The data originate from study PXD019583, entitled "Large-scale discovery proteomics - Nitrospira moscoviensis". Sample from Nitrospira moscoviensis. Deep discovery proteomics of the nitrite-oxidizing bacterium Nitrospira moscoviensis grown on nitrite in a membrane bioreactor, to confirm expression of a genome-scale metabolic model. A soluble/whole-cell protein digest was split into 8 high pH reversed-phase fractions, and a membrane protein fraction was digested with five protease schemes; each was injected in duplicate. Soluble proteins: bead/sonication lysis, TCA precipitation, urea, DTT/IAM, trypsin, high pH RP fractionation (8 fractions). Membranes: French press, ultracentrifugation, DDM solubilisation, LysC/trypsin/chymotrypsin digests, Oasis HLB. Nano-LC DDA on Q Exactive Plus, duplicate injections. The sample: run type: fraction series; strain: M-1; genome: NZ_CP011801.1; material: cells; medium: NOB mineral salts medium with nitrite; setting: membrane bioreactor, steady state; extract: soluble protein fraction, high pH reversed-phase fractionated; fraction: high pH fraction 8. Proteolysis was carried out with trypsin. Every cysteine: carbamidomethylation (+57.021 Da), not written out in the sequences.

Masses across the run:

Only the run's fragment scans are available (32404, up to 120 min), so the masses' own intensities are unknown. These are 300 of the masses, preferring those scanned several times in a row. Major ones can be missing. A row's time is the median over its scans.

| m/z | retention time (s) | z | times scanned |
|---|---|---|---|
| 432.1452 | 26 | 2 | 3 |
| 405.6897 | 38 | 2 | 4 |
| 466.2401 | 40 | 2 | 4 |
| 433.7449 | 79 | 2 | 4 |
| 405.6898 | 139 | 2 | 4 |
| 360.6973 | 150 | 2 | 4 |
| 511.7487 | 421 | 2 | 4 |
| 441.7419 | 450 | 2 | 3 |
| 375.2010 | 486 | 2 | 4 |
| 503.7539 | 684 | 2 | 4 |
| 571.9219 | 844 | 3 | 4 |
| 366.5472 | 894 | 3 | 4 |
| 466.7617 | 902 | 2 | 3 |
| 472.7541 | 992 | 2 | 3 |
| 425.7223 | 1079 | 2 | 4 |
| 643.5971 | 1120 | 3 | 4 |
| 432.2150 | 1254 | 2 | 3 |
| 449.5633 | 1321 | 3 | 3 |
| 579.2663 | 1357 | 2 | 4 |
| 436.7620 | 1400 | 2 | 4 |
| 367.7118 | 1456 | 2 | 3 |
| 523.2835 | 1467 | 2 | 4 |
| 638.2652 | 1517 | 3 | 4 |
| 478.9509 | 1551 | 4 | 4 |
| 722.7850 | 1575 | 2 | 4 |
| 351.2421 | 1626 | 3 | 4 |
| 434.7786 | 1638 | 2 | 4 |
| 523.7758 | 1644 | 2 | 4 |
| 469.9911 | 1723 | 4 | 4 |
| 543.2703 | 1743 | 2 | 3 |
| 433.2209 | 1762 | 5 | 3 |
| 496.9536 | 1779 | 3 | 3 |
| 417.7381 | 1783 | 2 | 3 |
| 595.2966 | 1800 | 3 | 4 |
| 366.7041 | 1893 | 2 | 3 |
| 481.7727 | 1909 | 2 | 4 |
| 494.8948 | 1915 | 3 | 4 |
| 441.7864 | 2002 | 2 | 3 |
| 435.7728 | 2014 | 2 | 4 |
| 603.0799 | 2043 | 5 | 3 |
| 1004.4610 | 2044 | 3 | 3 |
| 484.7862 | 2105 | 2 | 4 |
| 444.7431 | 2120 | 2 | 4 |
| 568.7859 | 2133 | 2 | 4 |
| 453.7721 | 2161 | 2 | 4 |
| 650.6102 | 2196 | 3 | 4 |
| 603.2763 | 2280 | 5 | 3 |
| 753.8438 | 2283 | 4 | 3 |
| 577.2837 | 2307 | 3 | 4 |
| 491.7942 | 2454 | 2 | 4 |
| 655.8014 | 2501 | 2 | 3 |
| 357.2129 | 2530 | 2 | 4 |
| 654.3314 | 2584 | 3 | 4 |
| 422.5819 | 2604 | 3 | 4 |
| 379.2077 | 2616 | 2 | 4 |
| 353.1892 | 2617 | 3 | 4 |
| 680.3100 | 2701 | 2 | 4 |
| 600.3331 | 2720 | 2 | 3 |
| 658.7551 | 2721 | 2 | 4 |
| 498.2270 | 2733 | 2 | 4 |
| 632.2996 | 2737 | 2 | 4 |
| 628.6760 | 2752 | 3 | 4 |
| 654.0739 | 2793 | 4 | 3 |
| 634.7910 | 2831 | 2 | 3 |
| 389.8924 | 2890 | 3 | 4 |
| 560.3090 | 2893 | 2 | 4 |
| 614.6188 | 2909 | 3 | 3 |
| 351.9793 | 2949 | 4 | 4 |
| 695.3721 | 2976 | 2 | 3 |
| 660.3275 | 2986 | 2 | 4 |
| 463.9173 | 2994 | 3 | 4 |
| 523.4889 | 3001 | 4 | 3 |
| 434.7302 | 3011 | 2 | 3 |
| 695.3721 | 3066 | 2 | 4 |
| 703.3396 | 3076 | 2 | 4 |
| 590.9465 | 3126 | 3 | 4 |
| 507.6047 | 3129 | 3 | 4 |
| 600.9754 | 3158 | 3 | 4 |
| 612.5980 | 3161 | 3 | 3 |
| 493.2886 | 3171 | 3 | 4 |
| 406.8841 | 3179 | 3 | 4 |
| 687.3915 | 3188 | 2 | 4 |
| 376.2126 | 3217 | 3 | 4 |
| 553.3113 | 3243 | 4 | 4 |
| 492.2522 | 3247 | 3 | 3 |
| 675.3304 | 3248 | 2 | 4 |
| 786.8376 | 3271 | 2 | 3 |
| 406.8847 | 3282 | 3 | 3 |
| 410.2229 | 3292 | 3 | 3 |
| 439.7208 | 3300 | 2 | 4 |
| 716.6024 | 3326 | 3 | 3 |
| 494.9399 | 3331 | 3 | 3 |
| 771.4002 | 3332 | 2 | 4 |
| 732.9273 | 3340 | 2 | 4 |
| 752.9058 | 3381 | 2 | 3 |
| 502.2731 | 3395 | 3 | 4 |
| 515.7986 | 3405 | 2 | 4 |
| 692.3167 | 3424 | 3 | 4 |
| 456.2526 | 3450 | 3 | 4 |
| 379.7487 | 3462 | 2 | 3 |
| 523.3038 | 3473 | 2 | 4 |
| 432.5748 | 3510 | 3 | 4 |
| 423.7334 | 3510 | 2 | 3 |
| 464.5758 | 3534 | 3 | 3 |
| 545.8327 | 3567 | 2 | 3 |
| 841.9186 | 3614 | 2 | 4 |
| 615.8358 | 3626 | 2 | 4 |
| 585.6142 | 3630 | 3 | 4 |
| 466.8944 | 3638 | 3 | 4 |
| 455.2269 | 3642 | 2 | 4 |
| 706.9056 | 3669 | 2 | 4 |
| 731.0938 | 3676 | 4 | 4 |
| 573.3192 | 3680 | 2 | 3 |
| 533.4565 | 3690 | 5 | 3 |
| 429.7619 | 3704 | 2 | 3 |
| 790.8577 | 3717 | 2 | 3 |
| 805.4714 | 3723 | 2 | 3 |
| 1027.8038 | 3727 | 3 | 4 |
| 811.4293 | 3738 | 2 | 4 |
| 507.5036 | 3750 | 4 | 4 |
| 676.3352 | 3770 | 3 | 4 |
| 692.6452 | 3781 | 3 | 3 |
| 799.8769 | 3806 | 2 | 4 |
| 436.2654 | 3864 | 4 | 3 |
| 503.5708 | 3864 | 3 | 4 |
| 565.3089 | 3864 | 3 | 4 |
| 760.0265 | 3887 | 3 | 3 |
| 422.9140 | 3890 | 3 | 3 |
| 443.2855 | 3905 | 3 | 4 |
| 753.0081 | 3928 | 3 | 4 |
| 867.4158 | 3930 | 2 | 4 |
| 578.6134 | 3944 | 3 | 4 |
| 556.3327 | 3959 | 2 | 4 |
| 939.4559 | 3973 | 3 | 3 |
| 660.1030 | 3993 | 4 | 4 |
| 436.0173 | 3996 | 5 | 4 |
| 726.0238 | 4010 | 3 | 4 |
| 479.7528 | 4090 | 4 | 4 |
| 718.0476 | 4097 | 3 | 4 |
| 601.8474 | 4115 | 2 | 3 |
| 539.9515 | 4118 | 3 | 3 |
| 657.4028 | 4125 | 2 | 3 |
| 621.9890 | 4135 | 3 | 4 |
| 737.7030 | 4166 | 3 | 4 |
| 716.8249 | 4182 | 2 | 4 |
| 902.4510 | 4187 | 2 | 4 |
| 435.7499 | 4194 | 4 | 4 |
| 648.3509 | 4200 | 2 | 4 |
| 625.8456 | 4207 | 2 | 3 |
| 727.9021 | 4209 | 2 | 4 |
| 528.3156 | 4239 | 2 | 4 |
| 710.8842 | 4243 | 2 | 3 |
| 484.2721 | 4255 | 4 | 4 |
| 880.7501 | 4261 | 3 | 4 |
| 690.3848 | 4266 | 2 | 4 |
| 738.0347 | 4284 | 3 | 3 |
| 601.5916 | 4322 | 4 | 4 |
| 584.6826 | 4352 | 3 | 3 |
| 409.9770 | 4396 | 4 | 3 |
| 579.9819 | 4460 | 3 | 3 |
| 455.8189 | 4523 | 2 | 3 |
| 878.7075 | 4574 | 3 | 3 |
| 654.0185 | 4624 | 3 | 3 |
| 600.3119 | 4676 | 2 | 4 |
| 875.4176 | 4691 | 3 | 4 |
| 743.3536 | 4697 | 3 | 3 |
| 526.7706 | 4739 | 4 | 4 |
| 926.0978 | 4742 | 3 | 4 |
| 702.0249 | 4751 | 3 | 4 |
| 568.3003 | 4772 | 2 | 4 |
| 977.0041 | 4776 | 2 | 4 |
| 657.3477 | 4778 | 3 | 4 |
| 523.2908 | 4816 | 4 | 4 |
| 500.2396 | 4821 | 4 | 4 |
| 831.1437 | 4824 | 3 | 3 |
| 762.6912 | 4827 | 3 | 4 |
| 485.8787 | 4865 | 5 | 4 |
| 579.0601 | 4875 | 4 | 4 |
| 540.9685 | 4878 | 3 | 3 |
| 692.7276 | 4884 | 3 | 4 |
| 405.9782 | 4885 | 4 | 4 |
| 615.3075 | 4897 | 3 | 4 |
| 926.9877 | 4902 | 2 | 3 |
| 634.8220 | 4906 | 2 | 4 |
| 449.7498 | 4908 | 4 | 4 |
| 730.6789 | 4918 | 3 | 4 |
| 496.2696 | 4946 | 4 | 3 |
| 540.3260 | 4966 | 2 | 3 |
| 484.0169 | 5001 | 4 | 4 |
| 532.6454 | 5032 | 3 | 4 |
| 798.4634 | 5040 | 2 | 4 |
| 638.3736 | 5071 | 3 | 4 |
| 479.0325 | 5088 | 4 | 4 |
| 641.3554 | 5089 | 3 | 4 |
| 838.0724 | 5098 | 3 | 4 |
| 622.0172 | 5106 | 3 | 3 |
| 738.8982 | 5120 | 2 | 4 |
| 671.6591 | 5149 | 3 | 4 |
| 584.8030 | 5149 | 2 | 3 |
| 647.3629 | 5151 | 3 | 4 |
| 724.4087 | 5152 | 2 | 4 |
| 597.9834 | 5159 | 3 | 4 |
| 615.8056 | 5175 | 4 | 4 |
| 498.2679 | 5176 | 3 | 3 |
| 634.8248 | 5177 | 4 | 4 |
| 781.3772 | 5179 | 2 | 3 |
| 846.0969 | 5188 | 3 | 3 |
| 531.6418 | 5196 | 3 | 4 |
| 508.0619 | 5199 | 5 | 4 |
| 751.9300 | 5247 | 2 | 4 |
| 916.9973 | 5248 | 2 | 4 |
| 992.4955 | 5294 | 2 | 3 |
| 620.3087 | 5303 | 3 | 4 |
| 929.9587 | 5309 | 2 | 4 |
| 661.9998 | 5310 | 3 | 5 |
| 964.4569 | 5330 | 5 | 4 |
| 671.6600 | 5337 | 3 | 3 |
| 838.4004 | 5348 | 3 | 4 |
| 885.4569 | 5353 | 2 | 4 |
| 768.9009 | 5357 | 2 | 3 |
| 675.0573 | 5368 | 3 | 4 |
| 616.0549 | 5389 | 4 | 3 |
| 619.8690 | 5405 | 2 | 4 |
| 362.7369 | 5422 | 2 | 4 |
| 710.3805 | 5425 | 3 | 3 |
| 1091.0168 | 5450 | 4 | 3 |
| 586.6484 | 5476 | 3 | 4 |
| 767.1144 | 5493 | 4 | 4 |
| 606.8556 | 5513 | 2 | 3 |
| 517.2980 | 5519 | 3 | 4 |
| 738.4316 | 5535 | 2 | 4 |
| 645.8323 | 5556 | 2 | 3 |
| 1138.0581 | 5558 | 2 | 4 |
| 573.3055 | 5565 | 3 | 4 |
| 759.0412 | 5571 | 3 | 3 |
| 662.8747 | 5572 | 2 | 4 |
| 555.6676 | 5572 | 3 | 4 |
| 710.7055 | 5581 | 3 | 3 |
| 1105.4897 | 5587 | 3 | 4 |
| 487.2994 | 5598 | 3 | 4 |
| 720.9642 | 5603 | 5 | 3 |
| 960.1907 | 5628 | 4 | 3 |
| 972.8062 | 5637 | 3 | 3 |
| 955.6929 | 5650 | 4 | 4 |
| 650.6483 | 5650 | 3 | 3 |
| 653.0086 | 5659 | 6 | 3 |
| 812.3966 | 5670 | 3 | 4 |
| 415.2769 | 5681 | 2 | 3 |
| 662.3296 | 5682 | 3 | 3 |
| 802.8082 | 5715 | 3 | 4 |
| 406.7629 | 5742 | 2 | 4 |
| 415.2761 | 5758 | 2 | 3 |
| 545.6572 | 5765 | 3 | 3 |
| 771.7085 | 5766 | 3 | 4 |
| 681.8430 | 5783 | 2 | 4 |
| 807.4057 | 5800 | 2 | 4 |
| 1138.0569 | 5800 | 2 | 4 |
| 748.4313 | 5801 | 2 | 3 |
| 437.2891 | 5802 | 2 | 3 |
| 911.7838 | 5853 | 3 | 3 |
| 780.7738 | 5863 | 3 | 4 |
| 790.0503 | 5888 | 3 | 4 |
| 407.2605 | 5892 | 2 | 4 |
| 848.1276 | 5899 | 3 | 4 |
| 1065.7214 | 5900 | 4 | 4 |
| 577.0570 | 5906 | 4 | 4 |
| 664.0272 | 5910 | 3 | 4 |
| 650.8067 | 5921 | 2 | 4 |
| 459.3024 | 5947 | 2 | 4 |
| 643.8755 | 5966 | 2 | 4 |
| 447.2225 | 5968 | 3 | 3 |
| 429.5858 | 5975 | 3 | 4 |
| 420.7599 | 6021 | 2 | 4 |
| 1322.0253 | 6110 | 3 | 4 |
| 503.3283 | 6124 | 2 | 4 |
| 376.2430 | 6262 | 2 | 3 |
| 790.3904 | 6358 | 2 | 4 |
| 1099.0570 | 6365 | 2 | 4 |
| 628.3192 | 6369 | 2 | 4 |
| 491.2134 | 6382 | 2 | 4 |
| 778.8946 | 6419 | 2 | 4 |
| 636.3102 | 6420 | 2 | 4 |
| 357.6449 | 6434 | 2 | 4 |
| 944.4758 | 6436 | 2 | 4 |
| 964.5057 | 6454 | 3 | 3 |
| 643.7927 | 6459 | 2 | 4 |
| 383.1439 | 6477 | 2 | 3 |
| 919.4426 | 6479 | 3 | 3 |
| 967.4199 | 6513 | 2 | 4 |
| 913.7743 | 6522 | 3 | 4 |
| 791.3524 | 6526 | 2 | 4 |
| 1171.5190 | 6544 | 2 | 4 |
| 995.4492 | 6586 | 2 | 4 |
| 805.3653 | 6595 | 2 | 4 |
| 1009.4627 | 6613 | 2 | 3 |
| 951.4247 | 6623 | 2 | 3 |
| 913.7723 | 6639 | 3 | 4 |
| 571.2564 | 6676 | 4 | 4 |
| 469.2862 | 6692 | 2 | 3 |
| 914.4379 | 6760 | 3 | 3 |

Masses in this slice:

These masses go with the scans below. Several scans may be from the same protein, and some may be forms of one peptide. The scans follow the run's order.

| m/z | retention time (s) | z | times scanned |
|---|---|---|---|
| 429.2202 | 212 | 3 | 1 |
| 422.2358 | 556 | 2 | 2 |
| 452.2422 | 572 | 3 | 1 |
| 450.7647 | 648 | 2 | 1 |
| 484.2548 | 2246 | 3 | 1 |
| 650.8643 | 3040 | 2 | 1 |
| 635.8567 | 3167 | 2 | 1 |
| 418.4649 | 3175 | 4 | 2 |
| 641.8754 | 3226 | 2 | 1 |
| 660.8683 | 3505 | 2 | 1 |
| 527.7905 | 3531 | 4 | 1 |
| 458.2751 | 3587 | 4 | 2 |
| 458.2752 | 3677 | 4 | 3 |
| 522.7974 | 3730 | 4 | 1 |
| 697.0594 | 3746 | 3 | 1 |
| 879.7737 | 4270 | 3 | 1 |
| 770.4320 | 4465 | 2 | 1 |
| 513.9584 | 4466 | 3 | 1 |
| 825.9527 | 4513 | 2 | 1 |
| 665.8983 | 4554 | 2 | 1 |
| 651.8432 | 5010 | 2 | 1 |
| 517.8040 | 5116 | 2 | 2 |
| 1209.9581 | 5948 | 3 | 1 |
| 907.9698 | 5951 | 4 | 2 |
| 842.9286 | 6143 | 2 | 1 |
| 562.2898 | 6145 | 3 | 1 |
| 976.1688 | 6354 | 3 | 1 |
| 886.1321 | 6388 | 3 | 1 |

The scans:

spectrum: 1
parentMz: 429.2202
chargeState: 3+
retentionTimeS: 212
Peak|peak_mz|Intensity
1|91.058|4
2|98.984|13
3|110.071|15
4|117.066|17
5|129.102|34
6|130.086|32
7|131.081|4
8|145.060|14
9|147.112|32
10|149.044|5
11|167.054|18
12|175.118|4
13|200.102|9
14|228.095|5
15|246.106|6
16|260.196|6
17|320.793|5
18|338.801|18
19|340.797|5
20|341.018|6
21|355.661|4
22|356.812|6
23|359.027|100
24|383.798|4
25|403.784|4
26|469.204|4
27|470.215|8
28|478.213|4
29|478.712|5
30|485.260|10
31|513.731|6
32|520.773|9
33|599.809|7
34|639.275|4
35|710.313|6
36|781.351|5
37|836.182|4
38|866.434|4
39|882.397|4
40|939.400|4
Fragment matches: 129.102 y1-H2O+; 147.112 y1+; 130.086 y1-NH3+; 117.066 a2+; 110.071 immonium H; 145.060 b2+; 485.260 y8++; 520.773 y9++; 599.809 y11++; 246.106 b3+; 513.731 b10++; 260.196 y2+; 228.095 b3-H2O+; 478.712 b9++ M+1; 478.213 b9++; 469.204 b9-H2O++
Match: SGTAHTRDEAIK
Match confidence: 99%

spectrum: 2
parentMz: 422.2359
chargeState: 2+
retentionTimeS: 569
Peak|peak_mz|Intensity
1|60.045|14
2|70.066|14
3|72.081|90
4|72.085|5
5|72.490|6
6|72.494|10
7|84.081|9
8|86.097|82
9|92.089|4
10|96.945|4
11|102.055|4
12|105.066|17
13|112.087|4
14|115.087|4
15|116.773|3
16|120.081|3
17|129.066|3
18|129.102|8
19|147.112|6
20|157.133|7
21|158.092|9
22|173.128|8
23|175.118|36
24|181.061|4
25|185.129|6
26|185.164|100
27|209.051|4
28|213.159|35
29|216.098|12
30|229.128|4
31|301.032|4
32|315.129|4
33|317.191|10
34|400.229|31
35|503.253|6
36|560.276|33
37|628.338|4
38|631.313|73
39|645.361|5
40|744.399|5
Fragment matches: 185.164 a2+; 72.081 immonium V; 86.097 immonium L/I; 631.313 y7+; 175.118 y1+; 213.159 b2+; 560.276 y6+; 317.191 y3+; 158.092 y1-NH3+; 157.133 LA-CO internal; 503.253 y5+; 185.129 LA internal; 744.399 y8+; 112.087 immonium R-NH3; 229.128 y2-NH3+; 102.055 immonium E; 315.129 AGGE internal; 129.066 AG internal
Match: VLAGGEAAR
Match confidence: 99%

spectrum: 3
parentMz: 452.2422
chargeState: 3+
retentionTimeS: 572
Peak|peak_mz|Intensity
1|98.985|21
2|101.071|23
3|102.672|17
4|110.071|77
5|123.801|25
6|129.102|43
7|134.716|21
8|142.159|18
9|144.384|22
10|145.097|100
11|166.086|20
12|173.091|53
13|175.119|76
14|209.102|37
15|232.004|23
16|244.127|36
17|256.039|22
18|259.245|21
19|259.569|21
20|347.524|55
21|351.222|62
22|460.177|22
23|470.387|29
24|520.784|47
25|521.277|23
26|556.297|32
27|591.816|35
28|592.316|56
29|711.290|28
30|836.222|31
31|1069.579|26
Fragment matches: 145.097 a2+; 110.071 immonium H; 175.119 y1+; 351.222 y6++; 173.091 b2+; 520.784 y9++; 209.102 AH internal; 244.127 b3+; 591.816 y11++; 556.297 y10++
Match: TAAAHSDSVAIRR
Match confidence: 90%

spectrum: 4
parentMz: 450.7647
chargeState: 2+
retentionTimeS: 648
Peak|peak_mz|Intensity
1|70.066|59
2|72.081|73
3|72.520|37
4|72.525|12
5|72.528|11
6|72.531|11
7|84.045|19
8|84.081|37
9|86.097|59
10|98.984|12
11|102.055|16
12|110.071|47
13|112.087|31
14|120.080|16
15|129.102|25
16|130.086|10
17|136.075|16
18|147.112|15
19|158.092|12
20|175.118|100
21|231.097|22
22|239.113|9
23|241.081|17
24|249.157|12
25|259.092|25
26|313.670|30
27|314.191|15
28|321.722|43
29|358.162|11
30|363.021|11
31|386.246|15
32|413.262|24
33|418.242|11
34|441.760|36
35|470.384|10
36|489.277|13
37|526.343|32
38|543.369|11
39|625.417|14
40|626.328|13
Fragment matches: 175.118 y1+; 72.081 immonium V; 86.097 immonium L/I; 321.722 y5++; 441.760 parent-H2O++; 526.343 y4-NH3+; 112.087 immonium R-NH3; 259.092 b2+; 413.262 y3-NH3+; 231.097 a2+; 84.045 immonium E-H2O; 241.081 b2-H2O+; 102.055 a1+; 386.246 y6++; 314.191 y2-NH3+; 625.417 y5-NH3+; 158.092 y1-NH3+; 358.162 b3+; 543.369 y4+
Match: EEVLVRR
Match confidence: 95%

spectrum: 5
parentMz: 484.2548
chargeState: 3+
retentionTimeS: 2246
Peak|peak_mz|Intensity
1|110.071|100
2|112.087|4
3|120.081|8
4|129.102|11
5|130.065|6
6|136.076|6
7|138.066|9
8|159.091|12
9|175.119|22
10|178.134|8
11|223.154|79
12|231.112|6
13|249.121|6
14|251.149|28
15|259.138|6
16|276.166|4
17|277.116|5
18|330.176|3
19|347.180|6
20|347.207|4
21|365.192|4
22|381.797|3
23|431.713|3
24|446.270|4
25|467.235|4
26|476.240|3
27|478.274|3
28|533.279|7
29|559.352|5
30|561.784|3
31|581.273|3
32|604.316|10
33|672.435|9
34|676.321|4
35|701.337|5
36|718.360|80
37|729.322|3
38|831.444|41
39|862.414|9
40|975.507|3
Fragment matches: 175.119 y1+; 129.102 a2+; 862.414 y7+; 120.081 immonium F; 676.321 y5+; 112.087 immonium R-NH3; 561.784 y9++; 476.240 b5+; 431.713 y7++; 975.507 y8+
Match: VGTAFISVKEEDR
Match confidence: 90%

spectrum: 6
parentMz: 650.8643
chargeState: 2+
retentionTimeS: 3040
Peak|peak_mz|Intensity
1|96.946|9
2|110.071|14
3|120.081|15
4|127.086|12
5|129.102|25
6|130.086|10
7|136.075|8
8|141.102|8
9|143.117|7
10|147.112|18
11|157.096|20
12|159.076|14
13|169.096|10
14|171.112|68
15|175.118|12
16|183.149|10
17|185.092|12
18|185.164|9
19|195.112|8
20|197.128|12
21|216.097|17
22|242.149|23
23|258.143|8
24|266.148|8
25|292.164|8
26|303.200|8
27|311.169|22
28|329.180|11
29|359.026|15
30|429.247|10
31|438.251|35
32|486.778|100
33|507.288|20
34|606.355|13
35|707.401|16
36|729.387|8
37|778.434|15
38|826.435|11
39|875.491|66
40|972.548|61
Fragment matches: 486.778 y10++; 171.112 b2+; 875.491 y9+; 972.548 y10+; 438.251 y9++; 129.102 y1-H2O+; 242.149 b3+; 311.169 b4-H2O+; 157.096 VG internal; 507.288 y5+; 147.112 y1+; 216.097 GAS internal; 707.401 y7+; 120.081 immonium F; 778.434 y8+; 159.076 AS internal; 606.355 y6+; 185.092 SP internal; 329.180 b4+; 169.096 PA internal; 130.086 y1-NH3+; 429.247 y9-H2O++; 258.143 TVG internal; 266.148 PPA internal; 303.200 y3+; 195.112 PP internal; 141.102 PA-CO internal; 143.117 a2+
Match: LGASPPATVGFGVK
Match confidence: 99%

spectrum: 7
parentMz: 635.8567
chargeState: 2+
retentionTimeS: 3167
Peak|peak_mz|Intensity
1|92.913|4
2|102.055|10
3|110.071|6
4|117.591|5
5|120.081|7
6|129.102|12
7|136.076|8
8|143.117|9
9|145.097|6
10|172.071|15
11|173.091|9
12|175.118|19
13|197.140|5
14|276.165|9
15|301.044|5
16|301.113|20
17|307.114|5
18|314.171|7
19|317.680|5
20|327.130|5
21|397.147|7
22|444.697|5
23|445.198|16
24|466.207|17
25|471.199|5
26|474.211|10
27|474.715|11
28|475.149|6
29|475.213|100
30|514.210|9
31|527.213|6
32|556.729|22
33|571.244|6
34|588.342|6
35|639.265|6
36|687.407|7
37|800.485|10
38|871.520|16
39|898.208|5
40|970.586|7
Fragment matches: 301.113 b3+; 175.118 y1+; 871.520 y8+; 172.071 b2+; 800.485 y7+; 102.055 immonium E; 970.586 y9+; 687.407 y6+; 588.342 y5+
Match: NGEVALVVNTVR
Match confidence: 99%

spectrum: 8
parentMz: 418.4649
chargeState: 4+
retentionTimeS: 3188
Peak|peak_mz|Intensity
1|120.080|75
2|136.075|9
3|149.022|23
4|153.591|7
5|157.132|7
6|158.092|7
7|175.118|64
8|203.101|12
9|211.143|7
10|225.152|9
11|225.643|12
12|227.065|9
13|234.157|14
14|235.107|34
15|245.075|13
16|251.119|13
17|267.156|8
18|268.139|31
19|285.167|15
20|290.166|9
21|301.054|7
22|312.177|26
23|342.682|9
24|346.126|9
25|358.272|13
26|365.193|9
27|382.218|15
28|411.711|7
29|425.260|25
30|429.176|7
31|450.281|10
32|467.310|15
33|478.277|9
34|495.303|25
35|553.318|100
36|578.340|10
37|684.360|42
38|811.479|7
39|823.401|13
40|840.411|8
Fragment matches: 553.318 y5+; 120.080 immonium F; 175.118 y1+; 684.360 y6+; 268.139 b2-NH3+; 312.177 y2+; 425.260 y3+; 495.303 b4+; 382.218 b3+; 467.310 a4+; 285.167 b2+; 245.075 ED internal; 578.340 b5-H2O+; 290.166 b5-NH3++; 342.682 y6++; 478.277 b4-NH3+; 365.193 b3-NH3+; 227.065 ED-H2O internal; 267.156 b2-H2O+; 840.411 b7+; 158.092 y1-NH3+; 211.143 PI internal; 411.711 b7-H2O++
Match: QRPITEDFMGALHR
Match confidence: 99%

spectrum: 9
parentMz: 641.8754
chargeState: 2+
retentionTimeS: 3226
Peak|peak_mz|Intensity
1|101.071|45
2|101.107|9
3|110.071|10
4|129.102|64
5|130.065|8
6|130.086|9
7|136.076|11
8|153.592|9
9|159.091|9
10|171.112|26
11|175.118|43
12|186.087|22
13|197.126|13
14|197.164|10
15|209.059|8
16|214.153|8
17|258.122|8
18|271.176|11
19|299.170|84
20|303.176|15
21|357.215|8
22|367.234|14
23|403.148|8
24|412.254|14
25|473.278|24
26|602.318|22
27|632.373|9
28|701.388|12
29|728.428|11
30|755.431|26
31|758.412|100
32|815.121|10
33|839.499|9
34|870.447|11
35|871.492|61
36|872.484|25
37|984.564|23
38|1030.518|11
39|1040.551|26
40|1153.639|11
Fragment matches: 758.412 y8+; 299.170 b3+; 871.492 y9+; 101.071 immonium Q; 175.118 y1+; 171.112 b2+; 473.278 y5+; 984.564 y10+; 186.087 GQ internal; 602.318 y6+; 412.254 b4+; 701.388 y7+; 271.176 a3+
Match: IGQLLGVEGAAVR
Match confidence: 99%

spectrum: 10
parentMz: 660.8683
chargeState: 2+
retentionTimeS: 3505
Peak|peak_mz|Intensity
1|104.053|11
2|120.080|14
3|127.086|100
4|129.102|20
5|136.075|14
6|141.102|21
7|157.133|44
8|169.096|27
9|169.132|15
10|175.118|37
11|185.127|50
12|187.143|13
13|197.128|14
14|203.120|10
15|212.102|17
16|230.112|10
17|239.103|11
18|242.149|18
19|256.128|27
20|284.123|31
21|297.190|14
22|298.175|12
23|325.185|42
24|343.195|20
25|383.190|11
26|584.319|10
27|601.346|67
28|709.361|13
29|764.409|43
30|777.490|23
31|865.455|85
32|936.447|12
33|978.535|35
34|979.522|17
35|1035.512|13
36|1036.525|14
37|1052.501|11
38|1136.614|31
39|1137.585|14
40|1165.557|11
Fragment matches: 865.455 y7+; 601.346 y5+; 185.127 b2+; 157.133 a2+; 764.409 y6+; 325.185 b4-H2O+; 175.118 y1+; 978.535 y8+; 1136.614 y10+; 343.195 b4+; 242.149 b3+; 212.102 AGT-H2O internal; 169.132 PV-CO internal; 136.075 immonium Y; 197.128 PV internal; 104.053 immonium M; 230.112 AGT internal; 584.319 y5-NH3+
Match: IAGTITYPVMVR
Match confidence: 99%

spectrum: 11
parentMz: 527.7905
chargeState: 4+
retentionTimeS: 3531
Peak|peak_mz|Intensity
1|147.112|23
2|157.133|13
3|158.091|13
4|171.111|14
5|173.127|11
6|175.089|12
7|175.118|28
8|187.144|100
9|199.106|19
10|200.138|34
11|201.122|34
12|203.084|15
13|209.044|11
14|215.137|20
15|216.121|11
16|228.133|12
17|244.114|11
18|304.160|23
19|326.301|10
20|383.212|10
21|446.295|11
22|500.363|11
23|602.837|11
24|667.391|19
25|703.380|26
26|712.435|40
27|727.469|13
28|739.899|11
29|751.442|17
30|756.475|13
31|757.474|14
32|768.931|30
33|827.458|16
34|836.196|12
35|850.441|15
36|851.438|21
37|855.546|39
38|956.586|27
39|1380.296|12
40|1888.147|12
Fragment matches: 187.144 a2+; 768.931 y14++; 703.380 parent+++; 147.112 y1+; 215.137 b2+; 751.442 y7+; 446.295 y4+
Match: TLEDLGFTRPVQPAHLSVK
Match confidence: 90%

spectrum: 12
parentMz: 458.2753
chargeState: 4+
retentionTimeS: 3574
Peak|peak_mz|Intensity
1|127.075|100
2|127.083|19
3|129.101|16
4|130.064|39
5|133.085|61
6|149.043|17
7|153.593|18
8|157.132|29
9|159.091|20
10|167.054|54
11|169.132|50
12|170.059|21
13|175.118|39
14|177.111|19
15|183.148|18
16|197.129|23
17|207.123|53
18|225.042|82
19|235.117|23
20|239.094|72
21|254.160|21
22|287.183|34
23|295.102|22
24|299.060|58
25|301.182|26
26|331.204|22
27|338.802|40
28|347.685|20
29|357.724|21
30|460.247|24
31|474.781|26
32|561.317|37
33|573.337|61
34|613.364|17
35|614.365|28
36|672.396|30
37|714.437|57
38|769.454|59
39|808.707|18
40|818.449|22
Fragment matches: 573.337 y5+; 769.454 y7+; 714.437 b6+; 175.118 y1+; 672.396 y6+; 301.182 b5++; 474.781 b8++; 460.247 y4+; 331.204 y3+; 254.160 b2+; 357.724 b6++
Match: RPHPLLPHLPVLEGVR
Match confidence: 99%

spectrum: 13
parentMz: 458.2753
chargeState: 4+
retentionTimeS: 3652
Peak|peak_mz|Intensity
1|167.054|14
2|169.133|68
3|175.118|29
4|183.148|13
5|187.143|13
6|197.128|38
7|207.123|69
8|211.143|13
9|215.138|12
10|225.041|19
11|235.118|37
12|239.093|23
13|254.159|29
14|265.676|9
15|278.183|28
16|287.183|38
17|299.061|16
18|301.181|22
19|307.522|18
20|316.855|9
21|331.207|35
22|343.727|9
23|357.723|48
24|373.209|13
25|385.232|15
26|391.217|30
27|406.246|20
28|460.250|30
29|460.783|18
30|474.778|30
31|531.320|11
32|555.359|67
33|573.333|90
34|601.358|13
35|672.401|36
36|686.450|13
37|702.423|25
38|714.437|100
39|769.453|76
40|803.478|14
Same precursor as scan 12. Recurring here: that scan's b6++, b8++, y1+, y3+, y4+, y5+, y6+ and y7+.
Fragment matches: 714.437 b6+; 573.333 y5+; 769.453 y7+; 207.123 PH-CO internal; 169.133 PV-CO internal; 357.723 b6++; 197.128 PV internal; 235.118 PH internal; 672.401 y6+; 331.207 y3+; 391.217 b3+; 474.778 b8++; 460.250 y4+; 175.118 y1+; 254.159 b2+; 301.181 b5++; 406.246 b7++; 385.232 y7++; 211.143 PL internal; 601.358 b5+; 183.148 PL-CO internal; 373.209 b3-H2O+; 531.320 b9++; 316.855 b8+++
Match: RPHPLLPHLPVLEGVR
Match confidence: 99%

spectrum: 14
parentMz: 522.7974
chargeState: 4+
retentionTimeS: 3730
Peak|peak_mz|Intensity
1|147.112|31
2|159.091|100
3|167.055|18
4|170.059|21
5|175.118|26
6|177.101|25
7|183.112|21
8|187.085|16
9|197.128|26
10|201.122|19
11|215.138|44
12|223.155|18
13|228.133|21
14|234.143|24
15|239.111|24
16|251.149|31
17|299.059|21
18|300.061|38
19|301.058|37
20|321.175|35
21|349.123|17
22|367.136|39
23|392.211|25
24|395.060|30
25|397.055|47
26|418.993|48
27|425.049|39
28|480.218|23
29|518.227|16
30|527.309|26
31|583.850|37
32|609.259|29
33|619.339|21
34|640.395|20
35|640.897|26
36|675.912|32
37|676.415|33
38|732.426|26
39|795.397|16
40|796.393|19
Fragment matches: 215.138 a2+; 583.850 y11++; 676.415 y13++ M+1; 675.912 y13++; 640.897 y12++ M+1; 175.118 y1+; 527.309 y10++; 640.395 y12++
Match: ELPFNHAILATGSRPVIPR
Match confidence: 90%

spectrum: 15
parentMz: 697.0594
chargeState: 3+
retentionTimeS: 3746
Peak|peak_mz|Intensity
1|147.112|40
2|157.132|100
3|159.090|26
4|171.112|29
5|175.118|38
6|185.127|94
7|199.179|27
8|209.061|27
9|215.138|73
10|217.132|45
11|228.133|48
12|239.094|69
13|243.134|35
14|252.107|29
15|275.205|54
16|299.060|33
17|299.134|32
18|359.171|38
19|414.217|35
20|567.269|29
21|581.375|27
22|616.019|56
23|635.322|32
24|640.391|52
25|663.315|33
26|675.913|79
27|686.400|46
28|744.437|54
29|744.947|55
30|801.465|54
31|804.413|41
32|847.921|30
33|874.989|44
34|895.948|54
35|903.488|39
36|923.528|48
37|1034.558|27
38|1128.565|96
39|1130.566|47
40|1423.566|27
Fragment matches: 675.913 y13++; 215.138 a2+; 616.019 y17+++; 744.437 y14++; 801.465 y15++; 640.391 y12++; 923.528 y17++; 874.989 y16++; 359.171 PFN internal; 175.118 y1+; 243.134 b2+; 567.269 PFNHA internal; 581.375 y5+
Match: ELPFNHAILATGSRPVIPR picked at isotope +1
Match confidence: 90%

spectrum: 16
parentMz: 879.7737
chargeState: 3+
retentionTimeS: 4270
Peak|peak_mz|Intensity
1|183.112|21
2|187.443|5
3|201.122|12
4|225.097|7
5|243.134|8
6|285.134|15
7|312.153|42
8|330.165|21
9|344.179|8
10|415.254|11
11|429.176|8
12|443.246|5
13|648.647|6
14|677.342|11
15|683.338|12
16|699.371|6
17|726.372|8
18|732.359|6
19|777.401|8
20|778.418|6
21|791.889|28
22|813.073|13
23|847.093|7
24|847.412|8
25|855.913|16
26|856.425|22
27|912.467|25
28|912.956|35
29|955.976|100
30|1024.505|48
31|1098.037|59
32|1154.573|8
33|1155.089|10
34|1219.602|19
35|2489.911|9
Fragment matches: 955.976 y17++; 1098.037 y19++; 1024.505 y18++; 312.153 b3-H2O+; 791.889 y14++; 912.467 y16++; 330.165 b3+; 183.112 b2-H2O+; 855.913 y15++; 285.134 FH internal; 813.073 y21+++; 201.122 b2+; 415.254 a4+; 847.412 y15-NH3++; 344.179 TEI internal; 243.134 EI internal; 1154.573 y20++; 777.401 y6+; 225.097 HS internal; 443.246 b4+
Match: VTEIFHSLQGESTFAGRPCVFVR
Match confidence: 90%

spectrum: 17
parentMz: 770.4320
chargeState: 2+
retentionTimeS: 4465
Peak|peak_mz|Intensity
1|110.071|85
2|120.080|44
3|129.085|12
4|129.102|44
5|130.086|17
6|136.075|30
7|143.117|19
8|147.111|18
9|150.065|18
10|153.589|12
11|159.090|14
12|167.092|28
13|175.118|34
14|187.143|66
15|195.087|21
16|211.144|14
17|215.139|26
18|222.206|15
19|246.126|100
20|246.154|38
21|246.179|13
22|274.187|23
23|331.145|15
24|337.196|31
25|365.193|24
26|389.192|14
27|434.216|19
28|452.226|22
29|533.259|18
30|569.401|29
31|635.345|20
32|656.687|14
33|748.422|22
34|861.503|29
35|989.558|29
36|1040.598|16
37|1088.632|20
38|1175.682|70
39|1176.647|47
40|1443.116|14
Fragment matches: 110.071 immonium H; 1175.682 y10+; 120.080 immonium F; 246.154 y2+; 175.118 y1+; 337.196 a4+; 861.503 y7+; 989.558 y8+; 365.193 b4+; 452.226 b5+; 748.422 y6+; 1088.632 y9+; 635.345 y5+; 434.216 b5-H2O+; 143.117 a2+
Match: GLGHSVQLLFLEAR
Match confidence: 99%

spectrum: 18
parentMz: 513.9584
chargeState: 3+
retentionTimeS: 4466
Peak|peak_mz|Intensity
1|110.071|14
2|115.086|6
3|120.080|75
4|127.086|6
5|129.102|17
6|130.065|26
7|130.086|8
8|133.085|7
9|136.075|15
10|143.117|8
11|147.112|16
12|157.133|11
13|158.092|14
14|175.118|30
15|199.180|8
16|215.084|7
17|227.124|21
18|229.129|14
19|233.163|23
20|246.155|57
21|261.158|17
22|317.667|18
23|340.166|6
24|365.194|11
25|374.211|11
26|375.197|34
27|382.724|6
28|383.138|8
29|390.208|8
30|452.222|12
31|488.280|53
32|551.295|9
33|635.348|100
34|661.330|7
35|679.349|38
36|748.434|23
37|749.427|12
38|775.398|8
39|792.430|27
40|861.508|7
Same neutral mass as scan 17, at another charge and at about the same time. The peaks in common include that scan's b4+, b5+, y1+, y2+, y5+, y6+ and y7+.
Fragment matches: 635.348 y5+; 120.080 immonium F; 246.155 y2+; 488.280 y4+; 679.349 b7+; 375.197 y3+; 175.118 y1+; 792.430 b8+; 748.434 y6+; 233.163 LF-CO internal; 261.158 LF internal; 158.092 y1-NH3+; 110.071 immonium H; 229.129 y2-NH3+; 452.222 b5+; 365.194 b4+; 551.295 b6+; 775.398 b8-NH3+; 143.117 a2+; 861.508 y7+
Match: GLGHSVQLLFLEAR
Match confidence: 99%

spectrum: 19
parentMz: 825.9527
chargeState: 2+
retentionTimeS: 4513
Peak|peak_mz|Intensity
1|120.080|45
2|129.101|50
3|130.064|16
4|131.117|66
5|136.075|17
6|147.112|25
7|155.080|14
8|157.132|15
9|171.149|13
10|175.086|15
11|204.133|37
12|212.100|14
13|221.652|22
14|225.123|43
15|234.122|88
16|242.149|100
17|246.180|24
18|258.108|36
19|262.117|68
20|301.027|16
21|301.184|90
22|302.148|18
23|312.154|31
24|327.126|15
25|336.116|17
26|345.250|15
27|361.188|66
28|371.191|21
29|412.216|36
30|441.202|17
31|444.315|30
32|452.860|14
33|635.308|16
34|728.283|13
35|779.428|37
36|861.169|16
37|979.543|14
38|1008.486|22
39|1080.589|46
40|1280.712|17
Fragment matches: 242.149 b2+; 129.101 y1-H2O+; 1080.589 y10+; 225.123 b2-NH3+; 779.428 y7+; 444.315 y4+; 147.112 y1+; 246.180 y2+; 371.191 b3+; 136.075 immonium Y; 441.202 b4-NH3+; 336.116 GYD internal; 1280.712 y12+; 345.250 y3+; 979.543 y9+
Match: LQESLTSLGYDVVVK
Match confidence: 90%

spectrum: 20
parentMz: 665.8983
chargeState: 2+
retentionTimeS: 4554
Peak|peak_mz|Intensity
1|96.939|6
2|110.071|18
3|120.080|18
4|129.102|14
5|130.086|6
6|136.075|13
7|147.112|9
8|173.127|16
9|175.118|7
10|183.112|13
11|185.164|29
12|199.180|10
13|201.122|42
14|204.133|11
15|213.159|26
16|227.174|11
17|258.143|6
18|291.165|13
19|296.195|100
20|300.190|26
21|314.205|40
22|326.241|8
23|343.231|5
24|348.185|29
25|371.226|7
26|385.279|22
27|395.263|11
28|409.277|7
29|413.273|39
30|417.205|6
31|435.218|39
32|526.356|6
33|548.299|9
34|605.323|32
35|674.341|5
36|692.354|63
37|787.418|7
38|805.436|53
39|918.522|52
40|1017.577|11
Fragment matches: 296.195 b3-H2O+; 692.354 y8+; 805.436 y9+; 918.522 y10+; 201.122 b2+; 314.205 b3+; 435.218 y5+; 413.273 b4+; 605.323 y7+; 185.164 LV-CO internal; 348.185 y4+; 300.190 SLV internal; 213.159 LV internal; 385.279 a4+; 173.127 a2+; 129.102 y1-H2O+; 291.165 y3+; 183.112 b2-H2O+; 227.174 II internal; 395.263 b4-H2O+; 204.133 y2+; 199.180 II-CO internal; 548.299 y6+; 147.112 y1+; 326.241 LVI internal; 371.226 IISG internal; 526.356 b5+; 258.143 ISG internal; 130.086 y1-NH3+; 417.205 y5-H2O+; 674.341 y8-H2O+
Match: LSLVIISGLSGSGK
Match confidence: 99%

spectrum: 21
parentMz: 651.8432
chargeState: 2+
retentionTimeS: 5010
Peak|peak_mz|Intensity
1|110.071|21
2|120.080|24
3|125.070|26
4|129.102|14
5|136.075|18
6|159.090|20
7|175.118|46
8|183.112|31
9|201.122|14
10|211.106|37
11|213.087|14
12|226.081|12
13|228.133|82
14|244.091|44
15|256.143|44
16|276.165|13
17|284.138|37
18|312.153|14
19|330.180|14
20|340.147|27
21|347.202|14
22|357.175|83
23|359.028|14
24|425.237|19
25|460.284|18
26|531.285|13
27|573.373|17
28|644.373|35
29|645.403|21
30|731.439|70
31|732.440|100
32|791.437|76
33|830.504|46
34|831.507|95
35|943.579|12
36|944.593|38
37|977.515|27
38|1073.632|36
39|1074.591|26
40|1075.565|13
Fragment matches: 791.437 y6+; 175.118 y1+; 211.106 b2-H2O+; 644.373 y5+; 977.515 y7+; 120.080 immonium F; 159.090 immonium W; 201.122 a2+; 531.285 y4+
Match: IDPWFLEQVR
Match confidence: 99%
Probable second peptide in the scan: LNELVSAILATR, charge 2, m/z 650.38; its peaks: 228.133 b2+; 276.165 y2+; 347.202 y3+; 357.175 b3+; 460.284 y4+; 573.373 y5+; 731.439 y7+; 830.504 y8+

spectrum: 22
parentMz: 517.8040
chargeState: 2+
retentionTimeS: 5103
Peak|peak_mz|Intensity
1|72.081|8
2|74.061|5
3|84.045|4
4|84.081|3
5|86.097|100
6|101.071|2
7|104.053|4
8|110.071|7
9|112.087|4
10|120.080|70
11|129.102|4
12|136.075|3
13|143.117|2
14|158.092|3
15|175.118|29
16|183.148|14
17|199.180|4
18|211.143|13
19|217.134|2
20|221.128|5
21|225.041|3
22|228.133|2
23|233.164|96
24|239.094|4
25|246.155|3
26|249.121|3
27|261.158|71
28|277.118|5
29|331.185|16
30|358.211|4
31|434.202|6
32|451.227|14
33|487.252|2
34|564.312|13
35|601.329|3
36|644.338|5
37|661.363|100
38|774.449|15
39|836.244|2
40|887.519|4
Fragment matches: 661.363 y5+; 86.097 immonium L/I; 233.164 a2+; 261.158 b2+; 120.080 immonium F; 175.118 y1+; 331.185 y5++; 774.449 y6+; 183.148 IP-CO internal; 451.227 y3+; 564.312 y4+; 211.143 IP internal; 434.202 y3-NH3+; 644.338 y5-NH3+; 277.118 FE internal; 358.211 PLF internal; 84.045 immonium E-H2O; 112.087 immonium R-NH3; 249.121 FE-CO internal; 158.092 y1-NH3+; 487.252 PLFE internal
Match: FLIPLFER
Match confidence: 99%

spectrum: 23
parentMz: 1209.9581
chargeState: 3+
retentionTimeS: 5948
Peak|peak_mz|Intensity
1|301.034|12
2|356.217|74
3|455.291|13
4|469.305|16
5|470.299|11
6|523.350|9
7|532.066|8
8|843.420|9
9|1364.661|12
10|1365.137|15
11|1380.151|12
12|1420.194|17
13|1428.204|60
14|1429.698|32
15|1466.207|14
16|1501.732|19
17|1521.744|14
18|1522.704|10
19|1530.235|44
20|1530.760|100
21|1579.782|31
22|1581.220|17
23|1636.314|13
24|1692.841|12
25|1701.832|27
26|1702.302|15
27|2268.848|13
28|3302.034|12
Fragment matches: 356.217 b3+; 1428.204 y26++; 1530.235 y28++; 1579.782 y29++; 1501.732 y27++; 469.305 b4+; 1521.744 y28-NH3++; 1636.314 y30++
Match: LLELVGFPAIIRPSFTMGGTGGNIAYNREEFEK picked at isotope +1
Match confidence: 60%

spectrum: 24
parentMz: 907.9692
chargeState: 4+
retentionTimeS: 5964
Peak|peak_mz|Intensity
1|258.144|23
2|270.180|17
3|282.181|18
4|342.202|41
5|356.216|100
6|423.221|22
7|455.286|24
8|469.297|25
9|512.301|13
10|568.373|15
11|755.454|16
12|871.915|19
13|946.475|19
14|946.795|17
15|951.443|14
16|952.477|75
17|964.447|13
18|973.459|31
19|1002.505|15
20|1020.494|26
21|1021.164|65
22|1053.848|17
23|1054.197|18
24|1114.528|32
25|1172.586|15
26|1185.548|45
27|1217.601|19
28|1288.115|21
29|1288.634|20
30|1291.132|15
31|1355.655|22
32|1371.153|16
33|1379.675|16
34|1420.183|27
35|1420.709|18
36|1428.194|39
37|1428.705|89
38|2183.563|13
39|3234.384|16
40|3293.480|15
Fragment matches: 356.216 b3+; 1428.705 y26++ M+1; 952.477 y26+++; 1185.548 y9+; 342.202 ELV internal; 1428.194 y26++; 1114.528 y8+; 1020.494 y28+++; 469.297 b4+; 455.286 LELV internal; 258.144 y2-H2O+; 423.221 y3+; 282.181 PAI internal; 270.180 LVG internal; 1371.153 y25-NH3++; 1379.675 y25++; 568.373 b5+; 951.443 y7+
Match: LLELVGFPAIIRPSFTMGGTGGNIAYNREEFEK picked at isotope +2
Match confidence: 85%

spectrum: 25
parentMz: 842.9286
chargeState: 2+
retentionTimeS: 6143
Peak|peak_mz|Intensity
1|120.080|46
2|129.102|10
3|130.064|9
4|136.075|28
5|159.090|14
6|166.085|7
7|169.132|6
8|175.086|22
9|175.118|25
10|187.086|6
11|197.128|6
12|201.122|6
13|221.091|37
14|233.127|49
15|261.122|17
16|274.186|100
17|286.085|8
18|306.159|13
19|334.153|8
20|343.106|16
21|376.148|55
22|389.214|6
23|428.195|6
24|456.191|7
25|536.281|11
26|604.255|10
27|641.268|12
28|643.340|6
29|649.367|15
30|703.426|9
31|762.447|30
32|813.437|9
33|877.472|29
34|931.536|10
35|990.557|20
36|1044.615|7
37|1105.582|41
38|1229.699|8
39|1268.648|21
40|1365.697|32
Fragment matches: 274.186 y2+; 376.148 PYD internal; 233.127 PY-CO internal; 120.080 immonium F; 1105.582 y9+; 221.091 b2+; 1365.697 y11+; 762.447 y6+; 877.472 y7+; 136.075 immonium Y; 175.118 y1+; 1268.648 y10+; 990.557 y8+; 261.122 PY internal; 649.367 y5+; 536.281 y4+; 604.255 PYDID internal; 389.214 y3+; 197.128 VP internal; 169.132 VP-CO internal
Match: YGVPYDIDLLFDVR
Match confidence: 99%

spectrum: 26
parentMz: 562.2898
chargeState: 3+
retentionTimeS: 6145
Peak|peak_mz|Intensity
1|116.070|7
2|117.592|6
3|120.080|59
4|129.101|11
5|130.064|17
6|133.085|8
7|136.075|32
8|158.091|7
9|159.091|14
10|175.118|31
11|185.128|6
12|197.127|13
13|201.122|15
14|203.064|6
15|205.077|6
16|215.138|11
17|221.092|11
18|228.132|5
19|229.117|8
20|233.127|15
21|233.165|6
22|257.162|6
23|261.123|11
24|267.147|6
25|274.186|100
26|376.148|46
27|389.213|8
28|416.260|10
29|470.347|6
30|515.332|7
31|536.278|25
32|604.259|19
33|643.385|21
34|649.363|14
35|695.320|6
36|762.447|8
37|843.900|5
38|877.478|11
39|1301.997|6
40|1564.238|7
Same neutral mass as scan 25, in a different charge state and at about the same time. Recurring here: that scan's b2+, y1+, y2+, y3+, y4+, y5+, y6+ and y7+.
Fragment matches: 274.186 y2+; 120.080 immonium F; 376.148 PYD internal; 136.075 immonium Y; 175.118 y1+; 536.278 y4+; 604.259 PYDID internal; 233.127 PY-CO internal; 201.122 DI-CO internal; 649.363 y5+; 197.127 VP internal; 261.123 PY internal; 877.478 y7+; 221.092 b2+; 389.213 y3+; 762.447 y6+; 229.117 DI internal; 158.091 y1-NH3+; 257.162 y2-NH3+
Match: YGVPYDIDLLFDVR
Match confidence: 99%

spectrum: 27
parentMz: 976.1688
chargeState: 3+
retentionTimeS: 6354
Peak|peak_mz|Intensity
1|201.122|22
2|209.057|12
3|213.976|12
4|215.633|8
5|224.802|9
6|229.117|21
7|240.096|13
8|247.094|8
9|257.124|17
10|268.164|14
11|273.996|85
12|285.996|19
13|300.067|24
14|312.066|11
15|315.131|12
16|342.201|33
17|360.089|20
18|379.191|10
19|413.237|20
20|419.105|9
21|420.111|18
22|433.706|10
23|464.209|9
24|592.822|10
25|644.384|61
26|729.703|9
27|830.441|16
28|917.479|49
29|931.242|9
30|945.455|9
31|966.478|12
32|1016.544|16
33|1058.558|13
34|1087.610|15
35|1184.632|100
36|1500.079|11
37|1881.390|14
Fragment matches: 1184.632 y11+; 644.384 y5+; 917.479 y8+; 342.201 b3+; 201.122 a2+; 229.117 b2+; 413.237 b4+; 257.124 QQ internal; 830.441 y7+; 1016.544 y9+; 268.164 PAV internal; 1058.558 b9+; 315.131 QAD internal; 592.822 y11++; 945.455 b8+
Match: DLIAFEQQLVQQADAAPAVSADGLLWR picked at isotope +1
Match confidence: 75%
Competing matches: DLIAFEQQLVQQ[+0.9840]ADAAPAVSADGLLWR, probability 10%; DLIAFEQQLVQ[+0.9840]QADAAPAVSADGLLWR, probability 10%
The extra dalton could be deamidation or an isotope peak.

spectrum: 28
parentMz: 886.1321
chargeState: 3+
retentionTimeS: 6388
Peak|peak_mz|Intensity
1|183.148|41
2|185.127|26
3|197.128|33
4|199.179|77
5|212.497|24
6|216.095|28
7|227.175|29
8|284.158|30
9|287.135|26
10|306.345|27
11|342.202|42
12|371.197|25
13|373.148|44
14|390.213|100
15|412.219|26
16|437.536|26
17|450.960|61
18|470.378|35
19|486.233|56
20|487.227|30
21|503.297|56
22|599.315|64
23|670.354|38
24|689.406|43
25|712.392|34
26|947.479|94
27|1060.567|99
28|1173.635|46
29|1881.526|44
Fragment matches: 390.213 y3+; 1060.567 y9+; 947.479 y8+; 199.179 a2+; 599.315 b5+; 486.233 IDWA internal; 503.297 y4+; 1173.635 y10+; 373.148 DWA internal; 689.406 y6+; 342.202 b3+; 712.392 b6+; 197.128 PV internal; 284.158 SPV internal; 227.175 b2+; 216.095 SQ internal; 287.135 SQA internal; 412.219 PVSQ internal; 185.127 AL internal
Match: LIDWALAMSPVSQALIEESVIGWK
Match confidence: 90%

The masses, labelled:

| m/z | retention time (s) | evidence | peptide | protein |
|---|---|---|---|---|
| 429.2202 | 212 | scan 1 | SGTAHTRDEAIK | carB |
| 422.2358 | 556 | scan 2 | VLAGGEAAR | Lipoprotein (A0A0K2G8H7) |
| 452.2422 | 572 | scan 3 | TAAAHSDSVAIRR | carB |
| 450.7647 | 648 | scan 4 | EEVLVRR | Uncharacterized protein (A0A0K2G9N9) |
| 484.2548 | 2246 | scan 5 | VGTAFISVKEEDR | carB |
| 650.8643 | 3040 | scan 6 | LGASPPATVGFGVK | Lipoprotein (A0A0K2G8H7) |
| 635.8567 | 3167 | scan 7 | NGEVALVVNTVR | carB |
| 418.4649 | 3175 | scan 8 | QRPITEDFMGALHR | Lipoprotein (A0A0K2G8H7) |
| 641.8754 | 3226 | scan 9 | IGQLLGVEGAAVR | carB |
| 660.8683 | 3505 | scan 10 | IAGTITYPVMVR | carB |
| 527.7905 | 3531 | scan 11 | TLEDLGFTRPVQPAHLSVK | carB |
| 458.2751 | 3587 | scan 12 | RPHPLLPHLPVLEGVR | Uncharacterized protein (A0A0K2G9N9) |
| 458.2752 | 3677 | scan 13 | RPHPLLPHLPVLEGVR | Uncharacterized protein (A0A0K2G9N9) |
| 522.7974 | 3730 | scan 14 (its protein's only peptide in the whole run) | ELPFNHAILATGSRPVIPR | lpd (rests on one peptide) |
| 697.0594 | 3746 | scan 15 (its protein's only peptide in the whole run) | ELPFNHAILATGSRPVIPR picked at isotope +1 | lpd (rests on one peptide) |
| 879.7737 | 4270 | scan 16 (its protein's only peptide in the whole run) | VTEIFHSLQGESTFAGRPCVFVR | queE (rests on one peptide) |
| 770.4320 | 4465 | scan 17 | GLGHSVQLLFLEAR | Uncharacterized protein (A0A0K2G9N9) |
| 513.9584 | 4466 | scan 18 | GLGHSVQLLFLEAR | Uncharacterized protein (A0A0K2G9N9) |
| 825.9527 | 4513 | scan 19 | LQESLTSLGYDVVVK | Uncharacterized protein (A0A0K2G9N9) |
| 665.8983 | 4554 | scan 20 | LSLVIISGLSGSGK | Uncharacterized protein (A0A0K2G9N9) |
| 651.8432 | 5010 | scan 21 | IDPWFLEQVR | carB |
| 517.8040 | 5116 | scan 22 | FLIPLFER | Uncharacterized protein (A0A0K2G9N9) |
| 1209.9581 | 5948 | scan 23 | LLELVGFPAIIRPSFTMGGTGGNIAYNREEFEK picked at isotope +1 (uncertain) | carB, if the peptide is right |
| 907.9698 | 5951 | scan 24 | LLELVGFPAIIRPSFTMGGTGGNIAYNREEFEK picked at isotope +2 | carB |
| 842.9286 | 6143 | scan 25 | YGVPYDIDLLFDVR | Uncharacterized protein (A0A0K2G9N9) |
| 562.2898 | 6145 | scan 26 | YGVPYDIDLLFDVR | Uncharacterized protein (A0A0K2G9N9) |
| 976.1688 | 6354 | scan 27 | DLIAFEQQLVQQADAAPAVSADGLLWR picked at isotope +1 (uncertain) | carB |
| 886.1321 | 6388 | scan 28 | LIDWALAMSPVSQALIEESVIGWK | carB |

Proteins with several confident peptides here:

- Scans 1, 3, 5, 7, 9, 10, 11, 21, 24, 27 and 28: 11 peptides of Carbamoyl phosphate synthase large chain (carB, A0A0K2GFT3). These scans cover residues 146-214, 465-501, 512-524, 714-725, 883-901, 952-964 and 1017-1041 of its 1084 residues. Scan 23 may belong here too.
- Scans 2, 6 and 8: 3 peptides of Lipoprotein (NITMOv2_0841, A0A0K2G8H7). These scans cover residues 121-129, 170-183 and 201-214 of its 244 residues.
- Scans 4, 12, 13, 17, 18, 19, 20, 22, 25 and 26: 7 peptides of Uncharacterized protein (NITMOv2_1240, A0A0K2G9N9). These scans cover residues 4-17, 81-101, 107-122, 177-190, 234-241 and 267-281 of its 288 residues.